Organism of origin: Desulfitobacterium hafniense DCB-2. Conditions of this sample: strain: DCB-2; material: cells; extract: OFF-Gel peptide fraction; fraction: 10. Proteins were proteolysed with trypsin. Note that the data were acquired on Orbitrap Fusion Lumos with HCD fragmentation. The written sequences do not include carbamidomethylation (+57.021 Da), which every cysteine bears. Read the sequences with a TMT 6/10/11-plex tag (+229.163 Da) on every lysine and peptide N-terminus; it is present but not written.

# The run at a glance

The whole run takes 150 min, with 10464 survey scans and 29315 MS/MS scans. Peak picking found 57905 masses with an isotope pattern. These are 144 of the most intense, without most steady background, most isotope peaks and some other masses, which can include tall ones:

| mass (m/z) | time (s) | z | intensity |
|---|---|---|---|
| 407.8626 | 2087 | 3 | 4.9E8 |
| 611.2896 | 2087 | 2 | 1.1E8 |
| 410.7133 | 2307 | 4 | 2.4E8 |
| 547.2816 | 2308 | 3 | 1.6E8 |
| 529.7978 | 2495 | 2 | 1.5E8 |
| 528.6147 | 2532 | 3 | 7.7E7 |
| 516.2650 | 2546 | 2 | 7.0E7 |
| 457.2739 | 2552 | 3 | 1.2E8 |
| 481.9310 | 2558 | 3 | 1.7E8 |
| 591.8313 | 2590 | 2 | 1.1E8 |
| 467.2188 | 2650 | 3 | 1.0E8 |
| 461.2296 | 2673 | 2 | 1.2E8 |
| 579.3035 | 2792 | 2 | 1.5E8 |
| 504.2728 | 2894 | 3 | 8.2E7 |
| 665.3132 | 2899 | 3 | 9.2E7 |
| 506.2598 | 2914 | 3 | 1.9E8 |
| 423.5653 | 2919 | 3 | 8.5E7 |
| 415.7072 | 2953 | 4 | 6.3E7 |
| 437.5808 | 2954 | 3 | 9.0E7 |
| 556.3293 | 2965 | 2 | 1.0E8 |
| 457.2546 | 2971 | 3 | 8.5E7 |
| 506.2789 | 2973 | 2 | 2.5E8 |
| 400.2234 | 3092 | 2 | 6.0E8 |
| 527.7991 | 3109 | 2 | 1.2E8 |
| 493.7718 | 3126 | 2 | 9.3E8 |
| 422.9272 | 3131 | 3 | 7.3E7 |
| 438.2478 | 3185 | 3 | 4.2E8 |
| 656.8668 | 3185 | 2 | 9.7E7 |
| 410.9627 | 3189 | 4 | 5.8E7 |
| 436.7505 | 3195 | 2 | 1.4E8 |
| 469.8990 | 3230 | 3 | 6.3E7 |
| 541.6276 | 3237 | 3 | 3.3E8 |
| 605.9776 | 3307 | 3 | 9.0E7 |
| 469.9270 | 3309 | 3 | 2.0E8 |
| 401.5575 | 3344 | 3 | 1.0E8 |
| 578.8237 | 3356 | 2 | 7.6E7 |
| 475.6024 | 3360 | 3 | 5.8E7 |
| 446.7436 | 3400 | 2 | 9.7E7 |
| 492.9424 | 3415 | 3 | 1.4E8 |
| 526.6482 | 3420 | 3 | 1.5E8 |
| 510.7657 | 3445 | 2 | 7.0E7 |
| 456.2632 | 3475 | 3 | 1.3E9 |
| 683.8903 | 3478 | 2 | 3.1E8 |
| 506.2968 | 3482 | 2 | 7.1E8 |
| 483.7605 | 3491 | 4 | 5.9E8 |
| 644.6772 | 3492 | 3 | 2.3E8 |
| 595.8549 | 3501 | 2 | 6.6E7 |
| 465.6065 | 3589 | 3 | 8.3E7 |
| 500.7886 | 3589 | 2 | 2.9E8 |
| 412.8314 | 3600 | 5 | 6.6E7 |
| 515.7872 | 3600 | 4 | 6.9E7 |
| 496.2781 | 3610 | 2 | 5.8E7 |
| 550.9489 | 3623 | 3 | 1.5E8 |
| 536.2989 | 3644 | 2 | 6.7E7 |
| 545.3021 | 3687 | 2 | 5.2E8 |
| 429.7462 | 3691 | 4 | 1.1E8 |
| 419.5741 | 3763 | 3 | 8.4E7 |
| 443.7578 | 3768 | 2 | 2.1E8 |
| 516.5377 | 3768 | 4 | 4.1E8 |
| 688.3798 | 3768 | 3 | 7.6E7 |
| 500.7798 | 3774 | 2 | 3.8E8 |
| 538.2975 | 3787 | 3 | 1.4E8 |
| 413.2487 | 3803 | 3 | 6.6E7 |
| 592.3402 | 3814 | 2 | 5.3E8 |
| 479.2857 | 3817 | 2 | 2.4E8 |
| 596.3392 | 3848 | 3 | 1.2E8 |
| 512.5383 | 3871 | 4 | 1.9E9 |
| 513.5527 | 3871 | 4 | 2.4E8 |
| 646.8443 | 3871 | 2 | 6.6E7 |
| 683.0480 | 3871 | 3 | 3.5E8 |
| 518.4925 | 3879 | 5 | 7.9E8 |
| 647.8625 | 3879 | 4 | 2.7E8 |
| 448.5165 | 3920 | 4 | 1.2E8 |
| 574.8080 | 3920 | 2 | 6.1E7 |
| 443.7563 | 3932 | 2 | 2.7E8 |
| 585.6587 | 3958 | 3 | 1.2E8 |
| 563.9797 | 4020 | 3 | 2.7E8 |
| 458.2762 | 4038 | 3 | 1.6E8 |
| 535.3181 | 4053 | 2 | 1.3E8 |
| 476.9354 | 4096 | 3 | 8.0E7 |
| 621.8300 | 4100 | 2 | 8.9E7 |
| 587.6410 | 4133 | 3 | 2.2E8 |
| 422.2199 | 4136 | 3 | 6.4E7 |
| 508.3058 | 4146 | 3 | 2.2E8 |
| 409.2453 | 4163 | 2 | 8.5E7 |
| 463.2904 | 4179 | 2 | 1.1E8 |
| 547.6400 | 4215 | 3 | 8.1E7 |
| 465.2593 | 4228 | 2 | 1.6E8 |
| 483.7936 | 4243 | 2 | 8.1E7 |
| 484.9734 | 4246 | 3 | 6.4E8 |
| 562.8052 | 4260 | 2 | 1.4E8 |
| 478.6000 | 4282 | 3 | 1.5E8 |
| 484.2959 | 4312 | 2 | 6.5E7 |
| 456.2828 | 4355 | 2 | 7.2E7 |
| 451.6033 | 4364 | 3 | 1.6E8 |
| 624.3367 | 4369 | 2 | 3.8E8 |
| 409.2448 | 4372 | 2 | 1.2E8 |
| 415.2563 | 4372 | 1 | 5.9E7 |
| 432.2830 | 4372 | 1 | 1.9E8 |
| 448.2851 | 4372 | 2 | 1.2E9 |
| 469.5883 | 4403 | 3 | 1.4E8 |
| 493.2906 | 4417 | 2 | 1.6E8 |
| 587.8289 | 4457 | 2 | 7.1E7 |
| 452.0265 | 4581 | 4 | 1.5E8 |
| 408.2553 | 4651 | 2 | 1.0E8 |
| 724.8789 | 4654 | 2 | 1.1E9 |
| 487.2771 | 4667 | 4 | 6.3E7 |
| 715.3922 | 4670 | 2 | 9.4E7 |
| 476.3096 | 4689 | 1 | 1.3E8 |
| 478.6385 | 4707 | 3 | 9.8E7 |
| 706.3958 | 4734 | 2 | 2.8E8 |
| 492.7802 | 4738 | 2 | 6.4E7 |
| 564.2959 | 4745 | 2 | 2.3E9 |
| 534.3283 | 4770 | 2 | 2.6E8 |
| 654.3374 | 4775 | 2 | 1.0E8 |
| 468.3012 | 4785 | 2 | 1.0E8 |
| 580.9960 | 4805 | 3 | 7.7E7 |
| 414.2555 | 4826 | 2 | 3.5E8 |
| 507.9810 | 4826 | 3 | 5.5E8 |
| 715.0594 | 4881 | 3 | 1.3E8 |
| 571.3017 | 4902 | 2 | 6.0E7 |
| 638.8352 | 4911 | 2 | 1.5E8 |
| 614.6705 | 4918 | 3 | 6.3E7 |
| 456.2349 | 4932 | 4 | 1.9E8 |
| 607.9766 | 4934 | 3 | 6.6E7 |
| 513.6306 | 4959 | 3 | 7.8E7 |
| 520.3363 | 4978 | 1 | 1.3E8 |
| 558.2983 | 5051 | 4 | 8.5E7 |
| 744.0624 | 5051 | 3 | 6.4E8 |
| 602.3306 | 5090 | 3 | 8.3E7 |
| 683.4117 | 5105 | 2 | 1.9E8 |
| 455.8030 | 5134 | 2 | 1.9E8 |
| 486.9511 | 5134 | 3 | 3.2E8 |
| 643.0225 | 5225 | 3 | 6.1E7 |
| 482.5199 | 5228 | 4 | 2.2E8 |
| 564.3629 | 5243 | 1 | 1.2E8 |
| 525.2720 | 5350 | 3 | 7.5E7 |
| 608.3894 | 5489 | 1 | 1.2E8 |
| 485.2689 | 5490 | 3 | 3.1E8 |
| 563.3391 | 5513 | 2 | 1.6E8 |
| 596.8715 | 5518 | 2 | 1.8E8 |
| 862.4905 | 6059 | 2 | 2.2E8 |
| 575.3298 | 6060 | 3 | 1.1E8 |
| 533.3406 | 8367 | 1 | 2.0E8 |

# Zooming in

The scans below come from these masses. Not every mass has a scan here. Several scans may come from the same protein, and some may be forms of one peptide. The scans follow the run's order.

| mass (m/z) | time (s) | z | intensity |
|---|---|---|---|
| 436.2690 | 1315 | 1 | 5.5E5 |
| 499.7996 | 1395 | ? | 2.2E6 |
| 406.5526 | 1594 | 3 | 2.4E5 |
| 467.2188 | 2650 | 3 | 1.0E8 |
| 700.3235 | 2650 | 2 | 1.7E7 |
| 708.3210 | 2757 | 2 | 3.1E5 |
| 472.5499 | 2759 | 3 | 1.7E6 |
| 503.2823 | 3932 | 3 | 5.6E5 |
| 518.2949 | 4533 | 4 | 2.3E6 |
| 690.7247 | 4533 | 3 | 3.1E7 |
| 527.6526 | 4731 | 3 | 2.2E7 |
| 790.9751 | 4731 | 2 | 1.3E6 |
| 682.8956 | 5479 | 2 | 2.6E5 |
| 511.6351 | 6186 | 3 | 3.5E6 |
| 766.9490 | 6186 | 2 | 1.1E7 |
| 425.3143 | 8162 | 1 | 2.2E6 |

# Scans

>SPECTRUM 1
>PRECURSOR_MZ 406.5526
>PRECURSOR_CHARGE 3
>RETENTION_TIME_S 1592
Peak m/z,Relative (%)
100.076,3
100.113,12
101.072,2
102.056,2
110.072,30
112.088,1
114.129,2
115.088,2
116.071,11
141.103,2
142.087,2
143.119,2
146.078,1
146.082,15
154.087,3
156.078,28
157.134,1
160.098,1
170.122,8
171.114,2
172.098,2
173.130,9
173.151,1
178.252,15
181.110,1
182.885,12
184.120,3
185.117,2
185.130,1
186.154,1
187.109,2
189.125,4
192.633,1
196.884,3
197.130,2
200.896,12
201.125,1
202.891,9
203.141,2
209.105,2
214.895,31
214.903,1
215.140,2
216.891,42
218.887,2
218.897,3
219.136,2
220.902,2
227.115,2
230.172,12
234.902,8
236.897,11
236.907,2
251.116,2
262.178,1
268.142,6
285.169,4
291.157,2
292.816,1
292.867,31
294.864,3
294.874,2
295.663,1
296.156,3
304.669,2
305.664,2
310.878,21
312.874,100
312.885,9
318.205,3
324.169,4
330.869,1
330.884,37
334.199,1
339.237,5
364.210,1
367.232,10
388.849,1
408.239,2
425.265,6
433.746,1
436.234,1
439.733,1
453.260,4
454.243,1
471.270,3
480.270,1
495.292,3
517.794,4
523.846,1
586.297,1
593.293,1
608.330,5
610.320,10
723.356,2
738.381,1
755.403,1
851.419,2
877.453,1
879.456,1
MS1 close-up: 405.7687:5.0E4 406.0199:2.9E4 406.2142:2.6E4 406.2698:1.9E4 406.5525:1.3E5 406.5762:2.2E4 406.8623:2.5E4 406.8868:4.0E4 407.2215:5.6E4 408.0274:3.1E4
Peak identities: y1 +H = 156.078 | y2 +A = 227.115 | y3 +P = 324.169 | y4 +R = 480.270 | y5 +Q = 608.330 | y5^2 = 304.669 | y6 +D = 723.356 | y7 +Q = 851.419 | b1 +H = 367.232 | b1^2 = 184.120 | b2 +Q = 495.292 | b3 +D = 610.320 | b3^2 = 305.664 | b4 +Q = 738.381 | y2-H2O = 209.105 | y5-NH3^2 = 296.156 | b3-NH3 = 593.293 | b5-NH3 = 877.453 | a1 = 339.237 | immonium Q = 101.072 | immonium H = 110.072 | immonium R-NH3 = 112.088 | cleaved tag = 230.172
Call: HQDQRPAH
Match probability: 0.99

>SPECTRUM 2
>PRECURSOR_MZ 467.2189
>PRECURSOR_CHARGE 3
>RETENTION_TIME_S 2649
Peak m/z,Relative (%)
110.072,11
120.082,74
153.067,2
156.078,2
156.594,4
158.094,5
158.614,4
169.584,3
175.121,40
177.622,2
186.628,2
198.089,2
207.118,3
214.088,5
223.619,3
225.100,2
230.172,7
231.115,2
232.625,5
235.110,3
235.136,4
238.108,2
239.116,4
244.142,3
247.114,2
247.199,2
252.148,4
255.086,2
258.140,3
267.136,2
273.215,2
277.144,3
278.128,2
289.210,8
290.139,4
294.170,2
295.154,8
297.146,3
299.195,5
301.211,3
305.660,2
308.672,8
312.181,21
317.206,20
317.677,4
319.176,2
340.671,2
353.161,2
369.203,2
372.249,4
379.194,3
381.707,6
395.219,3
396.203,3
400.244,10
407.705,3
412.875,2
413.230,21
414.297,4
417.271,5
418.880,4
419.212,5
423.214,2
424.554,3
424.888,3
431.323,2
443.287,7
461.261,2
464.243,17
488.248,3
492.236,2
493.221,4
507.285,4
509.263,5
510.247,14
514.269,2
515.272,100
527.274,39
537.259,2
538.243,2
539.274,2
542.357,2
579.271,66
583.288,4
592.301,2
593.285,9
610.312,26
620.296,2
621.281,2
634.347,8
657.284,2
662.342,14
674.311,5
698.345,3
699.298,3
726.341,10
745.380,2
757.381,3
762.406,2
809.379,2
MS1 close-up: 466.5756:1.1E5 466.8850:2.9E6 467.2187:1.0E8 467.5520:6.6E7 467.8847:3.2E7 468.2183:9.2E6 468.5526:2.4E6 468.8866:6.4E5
Peak identities: y1 +R = 175.121 | y2 +H = 312.181 | y2^2 = 156.594 | y3 +T = 413.230 | y3^2 = 207.118 | y4 +N = 527.274 | y5 +M(ox) = 674.311 | b1 +S = 317.206 | b2 +M(ox) = 464.243 | b3 +D = 579.271 | b4 +F = 726.341 | y1-NH3 = 158.094 | y2-H2O = 294.170 | y2-NH3 = 295.154 | y3-H2O = 395.219 | y3-NH3 = 396.203 | y4-H2O = 509.263 | y4-NH3 = 510.247 | y5-CH4SO = 610.312 | y5-NH3 = 657.284 | y6-CH4SO = 757.381 | b2-CH4SO = 400.244 | b3-CH4SO = 515.272 | b4-CH4SO = 662.342 | b5-CH4SO = 809.379 | a1 = 289.210 | a4 = 698.345 | internal TH = 239.116 | internal NTH = 353.161 | immonium H = 110.072 | immonium F = 120.082 | cleaved tag = 230.172
Call: SM(ox)DFM(ox)NTHR
Match probability: 0.99

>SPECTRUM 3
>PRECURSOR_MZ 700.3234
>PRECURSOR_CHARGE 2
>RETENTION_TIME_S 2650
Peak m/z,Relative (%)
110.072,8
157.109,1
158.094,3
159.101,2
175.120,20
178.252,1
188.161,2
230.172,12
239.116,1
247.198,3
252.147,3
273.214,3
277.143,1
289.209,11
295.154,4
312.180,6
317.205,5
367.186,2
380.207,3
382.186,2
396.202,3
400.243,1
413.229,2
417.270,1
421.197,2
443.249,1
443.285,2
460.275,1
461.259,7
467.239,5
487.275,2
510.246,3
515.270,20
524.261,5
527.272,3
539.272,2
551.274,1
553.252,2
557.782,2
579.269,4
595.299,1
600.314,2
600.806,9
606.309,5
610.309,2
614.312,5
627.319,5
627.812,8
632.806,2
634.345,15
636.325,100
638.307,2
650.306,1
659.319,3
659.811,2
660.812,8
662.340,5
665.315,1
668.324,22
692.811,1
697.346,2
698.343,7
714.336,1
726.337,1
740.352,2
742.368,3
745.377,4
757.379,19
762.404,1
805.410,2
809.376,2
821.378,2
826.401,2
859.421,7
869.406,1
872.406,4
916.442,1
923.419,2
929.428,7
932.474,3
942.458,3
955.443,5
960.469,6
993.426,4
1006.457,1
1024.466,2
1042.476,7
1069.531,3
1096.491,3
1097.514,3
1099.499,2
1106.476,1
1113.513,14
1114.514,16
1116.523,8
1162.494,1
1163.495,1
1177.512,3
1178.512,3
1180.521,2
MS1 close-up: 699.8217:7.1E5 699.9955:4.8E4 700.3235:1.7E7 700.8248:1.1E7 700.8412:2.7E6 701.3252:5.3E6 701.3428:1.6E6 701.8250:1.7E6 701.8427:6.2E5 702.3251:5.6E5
The same neutral mass as scan 2, in a different charge state and at about the same time. Recurring here: that scan's b1, b3, b4, y1, y2, y3 and y4.
Peak identities: y1 +R = 175.120 | y2 +H = 312.180 | y3 +T = 413.229 | y4 +N = 527.272 | y6 +FM(ox) = 821.378 | b1 +S = 317.205 | b3 +M(ox)D = 579.269 | b4 +F = 726.337 | y1-H2O = 157.109 | y1-NH3 = 158.094 | y2-NH3 = 295.154 | y3-NH3 = 396.202 | y4-NH3 = 510.246 | y5-CH4SO = 610.309 | y6-CH4SO = 757.379 | y7-CH4SO = 872.406 | b2-CH4SO = 400.243 | b3-CH4SO = 515.270 | b4-CH4SO = 662.340 | b5-CH4SO = 809.376 | b6-CH4SO = 923.419 | b7-CH4SO = 1024.466 | a1 = 289.209 | a3 = 551.274 | a4 = 698.343 | precursor-CH4SO^2 = 668.324 | immonium H = 110.072 | cleaved tag = 230.172
Call: SM(ox)DFM(ox)NTHR
Match probability: 0.90

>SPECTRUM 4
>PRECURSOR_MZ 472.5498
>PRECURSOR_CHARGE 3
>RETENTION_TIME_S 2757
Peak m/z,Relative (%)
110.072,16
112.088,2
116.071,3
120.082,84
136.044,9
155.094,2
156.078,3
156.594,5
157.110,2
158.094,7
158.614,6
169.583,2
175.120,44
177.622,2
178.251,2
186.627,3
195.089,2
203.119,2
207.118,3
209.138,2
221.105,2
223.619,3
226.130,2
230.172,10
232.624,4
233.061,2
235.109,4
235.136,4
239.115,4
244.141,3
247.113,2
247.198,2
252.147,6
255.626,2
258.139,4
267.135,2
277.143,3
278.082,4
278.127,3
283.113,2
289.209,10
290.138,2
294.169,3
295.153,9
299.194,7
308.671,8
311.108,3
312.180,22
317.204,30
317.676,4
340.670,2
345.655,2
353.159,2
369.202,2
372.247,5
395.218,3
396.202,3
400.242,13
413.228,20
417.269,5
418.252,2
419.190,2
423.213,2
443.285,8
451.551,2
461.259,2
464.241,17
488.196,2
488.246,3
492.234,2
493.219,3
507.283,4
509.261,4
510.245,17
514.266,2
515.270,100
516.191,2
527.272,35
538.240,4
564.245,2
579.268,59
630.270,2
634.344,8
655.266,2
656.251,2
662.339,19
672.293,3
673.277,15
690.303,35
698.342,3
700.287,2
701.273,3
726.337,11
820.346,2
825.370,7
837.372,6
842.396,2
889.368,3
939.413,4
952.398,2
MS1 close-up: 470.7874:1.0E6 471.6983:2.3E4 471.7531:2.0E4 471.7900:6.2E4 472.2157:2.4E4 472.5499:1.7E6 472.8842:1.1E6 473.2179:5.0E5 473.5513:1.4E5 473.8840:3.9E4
Compared with scan 2, the neutral mass is about 15.99 Da heavier. The peaks in common include scan 2's b3, b4, y1, y2, y2^2, y3, y3^2 and y4. Moved by the same mass: that scan's y5 to 690.303.
Peak identities: y1 +R = 175.120 | y2 +H = 312.180 | y2^2 = 156.594 | y3 +T = 413.228 | y3^2 = 207.118 | y4 +N = 527.272 | y5 +M(diox) = 690.303 | y5^2 = 345.655 | y6 +F = 837.372 | y6^2 = 419.190 | y7 +D = 952.398 | b1 +S = 317.204 | b2 +M(ox) = 464.241 | b3 +D = 579.268 | b4 +F = 726.337 | b5 +M(diox) = 889.368 | y1-H2O = 157.110 | y1-NH3 = 158.094 | y2-H2O = 294.169 | y2-NH3 = 295.153 | y3-H2O = 395.218 | y3-NH3 = 396.202 | y4-H2O = 509.261 | y4-NH3 = 510.245 | y4-NH3^2 = 255.626 | y5-H2O = 672.293 | y5-NH3 = 673.277 | y6-NH3 = 820.346 | b2-CH4SO = 400.242 | b3-CH4SO = 515.270 | b4-CH4SO = 662.339 | b5-CH4SO = 825.370 | b6-CH4SO = 939.413 | a1 = 289.209 | a4 = 698.342 | internal TH-H2O = 221.105 | internal TH = 239.115 | internal M(diox)N = 278.082 | internal FM(diox)-CO = 283.113 | internal FM(diox) = 311.108 | internal NTH = 353.159 | internal M(diox)NTH = 516.191 | immonium H = 110.072 | immonium R-NH3 = 112.088 | immonium F = 120.082 | cleaved tag = 230.172
Call: SM(ox)DFM(diox)NTHR
Match probability: 0.90

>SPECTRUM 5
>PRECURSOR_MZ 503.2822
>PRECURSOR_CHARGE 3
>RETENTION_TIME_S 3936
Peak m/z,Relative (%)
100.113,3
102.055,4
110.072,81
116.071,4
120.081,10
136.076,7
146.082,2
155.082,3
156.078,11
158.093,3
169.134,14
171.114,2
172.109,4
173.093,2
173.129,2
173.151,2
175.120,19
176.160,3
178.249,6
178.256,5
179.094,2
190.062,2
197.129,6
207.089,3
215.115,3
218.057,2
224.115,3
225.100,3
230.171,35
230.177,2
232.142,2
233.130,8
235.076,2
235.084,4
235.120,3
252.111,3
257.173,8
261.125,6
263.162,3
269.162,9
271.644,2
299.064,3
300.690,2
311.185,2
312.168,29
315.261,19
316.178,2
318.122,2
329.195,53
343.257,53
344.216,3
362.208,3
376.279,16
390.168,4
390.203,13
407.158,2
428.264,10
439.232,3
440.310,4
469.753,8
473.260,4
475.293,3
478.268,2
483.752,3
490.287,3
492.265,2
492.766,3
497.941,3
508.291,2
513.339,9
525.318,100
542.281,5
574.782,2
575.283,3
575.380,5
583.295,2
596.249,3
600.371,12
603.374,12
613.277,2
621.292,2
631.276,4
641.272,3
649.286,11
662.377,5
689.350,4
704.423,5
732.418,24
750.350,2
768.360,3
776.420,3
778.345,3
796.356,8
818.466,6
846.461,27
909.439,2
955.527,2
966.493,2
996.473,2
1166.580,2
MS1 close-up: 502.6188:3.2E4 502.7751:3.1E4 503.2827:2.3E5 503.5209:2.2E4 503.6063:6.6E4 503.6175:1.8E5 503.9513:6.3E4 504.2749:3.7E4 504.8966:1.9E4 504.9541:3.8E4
Peak identities: y1 +R = 175.120 | y2 +G = 232.142 | y3 +P = 329.195 | y4 +V = 428.264 | y5 +P = 525.318 | y5^2 = 263.162 | y6 +H = 662.377 | y7 +N = 776.420 | y10^2 +PYQ(deam) = 583.295 | b1 +I = 343.257 | b2 +P = 440.310 | b3 +Y = 603.374 | b4 +Q(deam) = 732.418 | b5 +N = 846.461 | b6^2 +H = 492.265 | y1-NH3 = 158.093 | y2-NH3 = 215.115 | y3-H2O = 311.185 | y3-NH3 = 312.168 | y5-NH3 = 508.291 | y10-NH3^2 = 574.782 | b6-NH3 = 966.493 | b6-NH3^2 = 483.752 | a1 = 315.261 | a3 = 575.380 | a4 = 704.423 | a5 = 818.466 | internal PG = 155.082 | internal PV-CO = 169.134 | internal PV = 197.129 | internal NH-CO = 224.115 | internal PY-CO = 233.130 | internal HP = 235.120 | internal NH = 252.111 | internal PY = 261.125 | internal PYQ(deam) = 390.168 | internal YQ(deam)N = 407.158 | internal PYQ(deam)NH = 641.272 | immonium H = 110.072 | immonium Y = 136.076 | cleaved tag = 230.171 | y10-NH3^2+i = 575.283
Call: IPYQ(deam)NHPVPGR
Match probability: 0.99

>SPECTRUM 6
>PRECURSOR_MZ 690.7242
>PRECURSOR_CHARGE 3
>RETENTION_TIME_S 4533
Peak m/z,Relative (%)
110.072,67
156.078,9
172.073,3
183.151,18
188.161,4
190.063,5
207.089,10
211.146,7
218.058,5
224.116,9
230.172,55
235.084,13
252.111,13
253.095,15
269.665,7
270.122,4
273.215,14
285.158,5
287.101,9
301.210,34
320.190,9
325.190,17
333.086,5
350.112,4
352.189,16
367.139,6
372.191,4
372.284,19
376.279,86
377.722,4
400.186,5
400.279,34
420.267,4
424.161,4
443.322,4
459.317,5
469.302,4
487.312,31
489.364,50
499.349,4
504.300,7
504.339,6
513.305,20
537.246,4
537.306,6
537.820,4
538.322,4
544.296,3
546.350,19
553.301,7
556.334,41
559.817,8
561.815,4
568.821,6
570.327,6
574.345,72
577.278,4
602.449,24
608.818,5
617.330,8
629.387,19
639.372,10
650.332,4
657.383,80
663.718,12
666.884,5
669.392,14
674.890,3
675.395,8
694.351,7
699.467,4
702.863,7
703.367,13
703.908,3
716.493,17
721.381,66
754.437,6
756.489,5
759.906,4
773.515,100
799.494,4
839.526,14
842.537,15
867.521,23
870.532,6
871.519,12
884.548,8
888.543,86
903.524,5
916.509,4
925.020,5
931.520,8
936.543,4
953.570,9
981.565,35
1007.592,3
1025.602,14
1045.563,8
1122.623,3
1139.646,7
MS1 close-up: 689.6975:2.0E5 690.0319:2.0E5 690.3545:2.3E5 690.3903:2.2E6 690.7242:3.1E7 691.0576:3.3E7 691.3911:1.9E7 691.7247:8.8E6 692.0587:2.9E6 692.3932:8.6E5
Peak identities: y1 +K = 376.279 | y2 +I = 489.364 | y3 +L = 602.449 | y4 +N = 716.493 | y5 +G = 773.515 | y6 +N(deam) = 888.543 | y7 +H = 1025.602 | y7^2 = 513.305 | y8 +N = 1139.646 | y8^2 = 570.327 | y10^2 +PL = 675.395 | b1 +A = 301.210 | b2 +V = 400.279 | b3 +S = 487.312 | b4 +S = 574.345 | b5 +M(ox) = 721.381 | b7 +PL = 931.520 | b8 +N = 1045.563 | y4-NH3 = 699.467 | y5-NH3 = 756.489 | y6-NH3 = 871.519 | y8-NH3 = 1122.623 | y8-NH3^2 = 561.815 | y10-NH3^2 = 666.884 | b3-H2O = 469.302 | b4-H2O = 556.334 | b5-CH4SO = 657.383 | b5-H2O = 703.367 | b6-CH4SO = 754.437 | b7-CH4SO = 867.521 | b8-CH4SO = 981.565 | a1 = 273.215 | a2 = 372.284 | a3 = 459.317 | a4 = 546.350 | a7 = 903.524 | precursor-CH4SO^3 = 669.392 | internal GN = 172.073 | internal PL-CO = 183.151 | internal PL = 211.146 | internal NH-CO = 224.116 | internal NH = 252.111 | internal HN(deam) = 253.095 | internal GNL = 285.158 | internal N(deam)GN = 287.101 | internal PLN = 325.190 | internal NHN(deam) = 367.139 | internal N(deam)GNL = 400.186 | internal NHN(deam)G = 424.161 | internal PLNHN(deam) = 577.278 | immonium H = 110.072 | cleaved tag = 230.172
Call: AVSSM(ox)PLNHN(deam)GNLIK
Match probability: 0.99

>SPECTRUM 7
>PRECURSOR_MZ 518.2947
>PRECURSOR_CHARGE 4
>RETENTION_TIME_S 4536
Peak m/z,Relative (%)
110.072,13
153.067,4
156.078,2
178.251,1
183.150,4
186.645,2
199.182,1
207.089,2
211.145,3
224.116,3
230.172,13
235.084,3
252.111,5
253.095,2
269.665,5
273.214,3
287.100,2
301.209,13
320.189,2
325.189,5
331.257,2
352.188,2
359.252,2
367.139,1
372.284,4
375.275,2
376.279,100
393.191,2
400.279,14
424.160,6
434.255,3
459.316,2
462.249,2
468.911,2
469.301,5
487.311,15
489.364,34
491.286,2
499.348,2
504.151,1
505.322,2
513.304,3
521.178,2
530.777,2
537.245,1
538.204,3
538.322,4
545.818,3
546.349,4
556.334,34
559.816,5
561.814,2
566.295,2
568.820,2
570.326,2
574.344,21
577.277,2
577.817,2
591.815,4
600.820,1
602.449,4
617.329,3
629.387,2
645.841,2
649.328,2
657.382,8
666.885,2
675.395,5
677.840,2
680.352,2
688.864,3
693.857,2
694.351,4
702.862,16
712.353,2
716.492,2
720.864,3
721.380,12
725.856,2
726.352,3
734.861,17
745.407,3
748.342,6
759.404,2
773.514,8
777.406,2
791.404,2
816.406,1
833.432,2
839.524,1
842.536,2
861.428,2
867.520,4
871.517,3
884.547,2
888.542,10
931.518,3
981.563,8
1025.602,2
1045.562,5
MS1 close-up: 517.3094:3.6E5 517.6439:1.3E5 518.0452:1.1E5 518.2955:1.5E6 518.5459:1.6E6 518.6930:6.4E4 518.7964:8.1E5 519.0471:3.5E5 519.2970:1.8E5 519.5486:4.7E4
Same neutral mass as scan 6, in a different charge state and at about the same time. The peaks in common include scan 6's y3, y4, y5, y6, y7, y7^2, y8^2 and y10^2.
Peak identities: y1 +K = 376.279 | y2 +I = 489.364 | y3 +L = 602.449 | y4 +N = 716.492 | y5 +G = 773.514 | y6 +N(deam) = 888.542 | y7 +H = 1025.602 | y7^2 = 513.304 | y8^2 +N = 570.326 | y10^2 +PL = 675.395 | b1 +A = 301.209 | b2 +V = 400.279 | b3 +S = 487.311 | b4 +S = 574.344 | b5 +M(ox) = 721.380 | b7 +PL = 931.518 | b8 +N = 1045.562 | b9^2 +H = 591.815 | b10^2 +N(deam) = 649.328 | b11^2 +G = 677.840 | b12^2 +N = 734.861 | b13^2 +L = 791.404 | y1-NH3 = 359.252 | y6-NH3 = 871.517 | y8-NH3^2 = 561.814 | y10-NH3^2 = 666.885 | b3-H2O = 469.301 | b4-H2O = 556.334 | b5-CH4SO = 657.382 | b7-CH4SO = 867.520 | b8-CH4SO = 981.563 | b12-H2O^2 = 725.856 | b12-NH3^2 = 726.352 | a1 = 273.214 | a2 = 372.284 | a3 = 459.316 | a4 = 546.349 | internal PL-CO = 183.150 | internal PL = 211.145 | internal NH-CO = 224.116 | internal NH = 252.111 | internal HN(deam) = 253.095 | internal N(deam)GN = 287.100 | internal PLN = 325.189 | internal NHN(deam) = 367.139 | internal NHN(deam)G = 424.160 | internal PLNH = 462.249 | internal PLNHN(deam) = 577.277 | immonium H = 110.072 | cleaved tag = 230.172
Call: AVSSM(ox)PLNHN(deam)GNLIK
Match probability: 0.99

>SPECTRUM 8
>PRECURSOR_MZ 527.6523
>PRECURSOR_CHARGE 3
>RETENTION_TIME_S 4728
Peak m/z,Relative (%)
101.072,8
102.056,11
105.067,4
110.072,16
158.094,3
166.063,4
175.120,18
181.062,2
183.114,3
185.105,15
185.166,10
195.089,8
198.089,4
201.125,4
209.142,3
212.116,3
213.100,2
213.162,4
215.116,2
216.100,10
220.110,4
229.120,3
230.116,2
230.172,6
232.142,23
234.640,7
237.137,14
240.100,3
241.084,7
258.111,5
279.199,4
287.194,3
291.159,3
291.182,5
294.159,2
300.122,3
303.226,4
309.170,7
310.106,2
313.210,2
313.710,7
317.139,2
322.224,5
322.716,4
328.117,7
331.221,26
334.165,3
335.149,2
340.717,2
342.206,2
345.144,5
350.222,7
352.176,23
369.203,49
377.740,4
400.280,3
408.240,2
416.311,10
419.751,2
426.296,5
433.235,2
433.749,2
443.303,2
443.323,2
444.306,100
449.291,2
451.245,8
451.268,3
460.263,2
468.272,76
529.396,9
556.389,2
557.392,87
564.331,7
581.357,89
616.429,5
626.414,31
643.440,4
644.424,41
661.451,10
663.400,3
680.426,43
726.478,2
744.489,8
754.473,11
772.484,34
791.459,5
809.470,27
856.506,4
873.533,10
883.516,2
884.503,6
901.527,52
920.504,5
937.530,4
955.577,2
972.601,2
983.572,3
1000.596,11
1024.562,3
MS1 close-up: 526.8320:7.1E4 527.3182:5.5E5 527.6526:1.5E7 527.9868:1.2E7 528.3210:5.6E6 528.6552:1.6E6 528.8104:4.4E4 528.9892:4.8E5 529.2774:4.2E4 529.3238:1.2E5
Peak identities: y1 +R = 175.120 | y2 +G = 232.142 | y3 +H = 369.203 | y3^2 = 185.105 | y4 +V = 468.272 | y4^2 = 234.640 | y5 +I = 581.357 | y5^2 = 291.182 | y6 +V = 680.426 | y6^2 = 340.717 | y7 +E = 809.470 | y8 +Q = 937.530 | y9 +S = 1024.562 | b1 +T = 331.221 | b2 +L = 444.306 | b3 +L = 557.392 | b4 +S = 644.424 | b5 +Q = 772.484 | b6 +E = 901.527 | b7 +V = 1000.596 | y1-NH3 = 158.094 | y2-NH3 = 215.116 | y3-NH3 = 352.176 | y4-NH3 = 451.245 | y5-NH3 = 564.331 | y6-NH3 = 663.400 | y7-H2O = 791.459 | y8-NH3 = 920.504 | y8-H2O^2 = 460.263 | b2-H2O = 426.296 | b4-H2O = 626.414 | b5-H2O = 754.473 | b6-H2O = 883.516 | b6-NH3 = 884.503 | b7-NH3 = 983.572 | a1 = 303.226 | a2 = 416.311 | a3 = 529.396 | a4 = 616.429 | a5 = 744.489 | a6 = 873.533 | a7 = 972.601 | internal LS-H2O = 183.114 | internal VI-CO = 185.166 | internal HG = 195.089 | internal SQ-H2O = 198.089 | internal LS = 201.125 | internal VH-CO = 209.142 | internal VI = 213.162 | internal SQ = 216.100 | internal EV = 229.120 | internal QE-CO = 230.116 | internal VH = 237.137 | internal QE-H2O = 240.100 | internal QE = 258.111 | internal VHG = 294.159 | internal EVI = 342.206 | internal SQE = 345.144 | internal IVH = 350.222 | internal VIVH = 449.291 | immonium Q = 101.072 | immonium E = 102.056 | immonium H = 110.072 | cleaved tag = 230.172
Call: TLLSQEVIVHGR
Match probability: 0.99

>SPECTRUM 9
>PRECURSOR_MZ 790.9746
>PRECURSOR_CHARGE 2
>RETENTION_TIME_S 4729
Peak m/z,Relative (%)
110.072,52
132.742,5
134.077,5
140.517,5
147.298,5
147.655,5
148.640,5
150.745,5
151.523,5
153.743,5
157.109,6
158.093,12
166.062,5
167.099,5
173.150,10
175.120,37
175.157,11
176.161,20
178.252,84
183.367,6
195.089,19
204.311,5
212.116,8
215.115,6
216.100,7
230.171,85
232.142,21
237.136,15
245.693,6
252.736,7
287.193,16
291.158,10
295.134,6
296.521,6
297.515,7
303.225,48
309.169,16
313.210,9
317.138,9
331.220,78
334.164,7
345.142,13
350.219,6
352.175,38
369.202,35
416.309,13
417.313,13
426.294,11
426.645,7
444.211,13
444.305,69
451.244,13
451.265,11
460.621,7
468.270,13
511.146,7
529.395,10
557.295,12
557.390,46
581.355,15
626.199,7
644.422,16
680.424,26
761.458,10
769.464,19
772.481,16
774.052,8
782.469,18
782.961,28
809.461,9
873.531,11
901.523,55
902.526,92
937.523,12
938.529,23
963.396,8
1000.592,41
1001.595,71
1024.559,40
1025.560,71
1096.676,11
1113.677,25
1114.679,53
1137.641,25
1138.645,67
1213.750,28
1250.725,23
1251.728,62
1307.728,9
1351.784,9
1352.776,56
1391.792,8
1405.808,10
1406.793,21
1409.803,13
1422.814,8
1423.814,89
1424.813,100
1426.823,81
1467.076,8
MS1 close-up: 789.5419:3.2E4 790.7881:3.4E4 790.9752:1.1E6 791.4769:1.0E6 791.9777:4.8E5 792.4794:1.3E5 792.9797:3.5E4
The same neutral mass as scan 8, in a different charge state and at about the same time. Recurring here: scan 8's y2, y3, y4, y5, y6, y7, y8 and y9.
Peak identities: y1 +R = 175.120 | y2 +G = 232.142 | y3 +H = 369.202 | y4 +V = 468.270 | y5 +I = 581.355 | y6 +V = 680.424 | y7 +E = 809.461 | y8 +Q = 937.523 | y9 +S = 1024.559 | y10 +L = 1137.641 | y11 +L = 1250.725 | b1 +T = 331.220 | b2 +L = 444.305 | b3 +L = 557.390 | b4 +S = 644.422 | b5 +Q = 772.481 | b6 +E = 901.523 | b7 +V = 1000.592 | b8 +I = 1113.677 | y1-H2O = 157.109 | y1-NH3 = 158.093 | y2-NH3 = 215.115 | y3-NH3 = 352.175 | y4-NH3 = 451.244 | b2-H2O = 426.294 | a1 = 303.225 | a2 = 416.309 | a3 = 529.395 | a6 = 873.531 | internal SQE = 345.142 | internal IVH = 350.219 | internal SQEV = 444.211 | immonium H = 110.072 | cleaved tag = 230.171
Call: TLLSQEVIVHGR
Match probability: 0.99

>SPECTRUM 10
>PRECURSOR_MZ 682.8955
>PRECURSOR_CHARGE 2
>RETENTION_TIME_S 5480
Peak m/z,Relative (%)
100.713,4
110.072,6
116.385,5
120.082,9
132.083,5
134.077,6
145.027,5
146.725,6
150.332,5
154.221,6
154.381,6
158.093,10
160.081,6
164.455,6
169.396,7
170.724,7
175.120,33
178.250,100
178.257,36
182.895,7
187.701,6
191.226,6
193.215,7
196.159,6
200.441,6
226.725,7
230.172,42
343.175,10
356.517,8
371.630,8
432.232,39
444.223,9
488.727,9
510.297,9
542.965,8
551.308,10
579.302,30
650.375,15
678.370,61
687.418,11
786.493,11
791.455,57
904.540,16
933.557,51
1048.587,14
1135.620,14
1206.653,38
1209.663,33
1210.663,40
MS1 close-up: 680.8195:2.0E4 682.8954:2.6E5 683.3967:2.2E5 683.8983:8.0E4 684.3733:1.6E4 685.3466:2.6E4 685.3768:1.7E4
Peak identities: y1 +R = 175.120 | y7 = 687.418 | y8 +V = 786.493 | y9 +F = 933.557 | y10 +D = 1048.587 | b2 +SD = 432.232 | b3 +F = 579.302 | b4 +V = 678.370 | b5 +L = 791.455 | b6 +I = 904.540 | y1-NH3 = 158.093 | y4-NH3 = 343.175 | y5-NH3 = 444.223 | a3 = 551.308 | a4 = 650.375 | immonium F = 120.082 | cleaved tag = 230.172
Call: SDFVLITGGAR
Match probability: 0.99

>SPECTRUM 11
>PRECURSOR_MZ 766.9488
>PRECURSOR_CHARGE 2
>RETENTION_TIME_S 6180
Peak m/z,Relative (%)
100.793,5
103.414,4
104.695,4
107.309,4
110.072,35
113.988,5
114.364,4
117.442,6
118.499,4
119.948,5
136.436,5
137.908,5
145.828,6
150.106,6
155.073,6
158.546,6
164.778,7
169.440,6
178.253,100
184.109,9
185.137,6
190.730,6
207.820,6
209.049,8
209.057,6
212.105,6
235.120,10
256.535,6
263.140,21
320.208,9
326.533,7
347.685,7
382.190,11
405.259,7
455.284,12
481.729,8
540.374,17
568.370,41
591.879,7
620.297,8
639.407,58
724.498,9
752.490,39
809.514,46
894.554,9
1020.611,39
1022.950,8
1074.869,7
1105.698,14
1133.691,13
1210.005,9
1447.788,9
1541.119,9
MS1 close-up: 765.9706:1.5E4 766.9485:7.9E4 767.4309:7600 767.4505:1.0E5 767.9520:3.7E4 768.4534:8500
Peak identities: y2 +PF = 263.140 | b3 +GPA = 455.284 | b4 +I = 568.370 | b5 +A = 639.407 | b6 +L = 752.490 | b7 +G = 809.514 | b9 +PN = 1020.611 | b10 +I = 1133.691 | y3-H2O = 382.190 | a4 = 540.374 | a6 = 724.498 | a10 = 1105.698 | internal PN-CO = 184.109 | internal PN = 212.105 | internal HP = 235.120 | immonium H = 110.072
Call: GPAIALGPNIHPF
Match probability: 0.99

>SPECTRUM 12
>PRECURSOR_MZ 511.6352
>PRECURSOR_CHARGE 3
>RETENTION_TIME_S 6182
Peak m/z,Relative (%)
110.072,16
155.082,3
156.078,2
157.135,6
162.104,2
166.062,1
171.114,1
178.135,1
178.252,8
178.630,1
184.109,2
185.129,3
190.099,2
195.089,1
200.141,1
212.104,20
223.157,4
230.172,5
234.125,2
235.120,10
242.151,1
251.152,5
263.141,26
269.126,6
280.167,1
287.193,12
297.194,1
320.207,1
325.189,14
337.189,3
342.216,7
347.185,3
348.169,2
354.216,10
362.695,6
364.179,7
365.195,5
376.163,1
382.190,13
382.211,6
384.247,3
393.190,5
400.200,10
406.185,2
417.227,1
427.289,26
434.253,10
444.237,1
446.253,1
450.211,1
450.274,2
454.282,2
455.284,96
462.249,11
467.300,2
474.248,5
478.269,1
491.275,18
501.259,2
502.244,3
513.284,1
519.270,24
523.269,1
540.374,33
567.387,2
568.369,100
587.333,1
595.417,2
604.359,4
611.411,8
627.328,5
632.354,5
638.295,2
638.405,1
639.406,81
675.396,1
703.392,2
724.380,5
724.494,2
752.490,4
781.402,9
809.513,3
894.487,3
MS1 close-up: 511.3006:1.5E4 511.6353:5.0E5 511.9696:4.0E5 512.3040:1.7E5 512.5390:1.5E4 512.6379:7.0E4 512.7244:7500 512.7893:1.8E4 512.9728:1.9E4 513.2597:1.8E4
The same neutral mass as scan 11, at another charge and at about the same time. Shared peaks include scan 11's b3, b4, b5, b6, b7 and y2.
Peak identities: y2 +PF = 263.141 | y3 +H = 400.200 | y4 +I = 513.284 | y5 +N = 627.328 | y6 +P = 724.380 | y6^2 = 362.695 | y7 +G = 781.402 | y8 +L = 894.487 | b1 +G = 287.193 | b2 +P = 384.247 | b3 +A = 455.284 | b4 +I = 568.369 | b5 +A = 639.406 | b6 +L = 752.490 | b7 +G = 809.513 | y3-H2O = 382.190 | b12-H2O^2 = 675.396 | a3 = 427.289 | a4 = 540.374 | a5 = 611.411 | a6 = 724.494 | internal GP = 155.082 | internal AI-CO = 157.135 | internal LG = 171.114 | internal PN-CO = 184.109 | internal AI = 185.129 | internal PN = 212.104 | internal IH-CO = 223.157 | internal HP = 235.120 | internal ALG = 242.151 | internal IH = 251.152 | internal GPN = 269.126 | internal PNI = 325.189 | internal NIH = 365.195 | internal LGPN = 382.211 | internal PNIH = 462.249 | immonium H = 110.072 | cleaved tag = 230.172
Call: GPAIALGPNIHPF
Match probability: 0.99

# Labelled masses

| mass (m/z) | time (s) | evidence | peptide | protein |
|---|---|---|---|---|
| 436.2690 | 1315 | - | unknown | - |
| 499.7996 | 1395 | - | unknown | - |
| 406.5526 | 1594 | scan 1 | HQDQRPAH | Adenosylcobinamide kinase (B8G2F4) |
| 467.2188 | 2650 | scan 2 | SM(ox)DFM(ox)NTHR | Peptidase M29 aminopeptidase II (B8FYK2) |
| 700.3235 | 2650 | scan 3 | SM(ox)DFM(ox)NTHR | Peptidase M29 aminopeptidase II (B8FYK2) |
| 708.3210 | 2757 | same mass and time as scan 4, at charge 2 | SM(ox)DFM(diox)NTHR | Peptidase M29 aminopeptidase II (B8FYK2) |
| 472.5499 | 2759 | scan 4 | SM(ox)DFM(diox)NTHR | Peptidase M29 aminopeptidase II (B8FYK2) |
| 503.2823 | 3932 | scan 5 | IPYQ(deam)NHPVPGR | Peptidase M42 family protein (B8FX73) |
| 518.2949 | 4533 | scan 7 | AVSSM(ox)PLNHN(deam)GNLIK | Peptidase M29 aminopeptidase II (B8FYK2) |
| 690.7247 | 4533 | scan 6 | AVSSM(ox)PLNHN(deam)GNLIK | Peptidase M29 aminopeptidase II (B8FYK2) |
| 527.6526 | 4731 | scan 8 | TLLSQEVIVHGR | Peptidase M42 family protein (B8FX73) |
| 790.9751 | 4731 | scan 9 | TLLSQEVIVHGR | Peptidase M42 family protein (B8FX73) |
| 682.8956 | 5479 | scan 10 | SDFVLITGGAR | Adenosylcobinamide kinase (B8G2F4) |
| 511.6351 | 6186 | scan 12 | GPAIALGPNIHPF | Peptidase M42 family protein (B8FX73) |
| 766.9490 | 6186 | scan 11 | GPAIALGPNIHPF | Peptidase M42 family protein (B8FX73) |
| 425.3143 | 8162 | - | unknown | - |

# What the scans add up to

- Scans 1 and 10: 2 peptides of Adenosylcobinamide kinase (Dhaf_3286, B8G2F4). These scans cover residues 2-12 and 50-57 of its 204 residues.
- Scans 2, 3, 4, 6 and 7: 2 peptides of Peptidase M29 aminopeptidase II (Dhaf_2902, B8FYK2). These scans cover residues 196-204 and 263-277 of its 409 residues.
- Scans 5, 8, 9, 11 and 12: 3 peptides of Peptidase M42 family protein (Dhaf_2768, B8FX73). These scans cover residues 99-110, 254-266 and 280-290 of its 353 residues.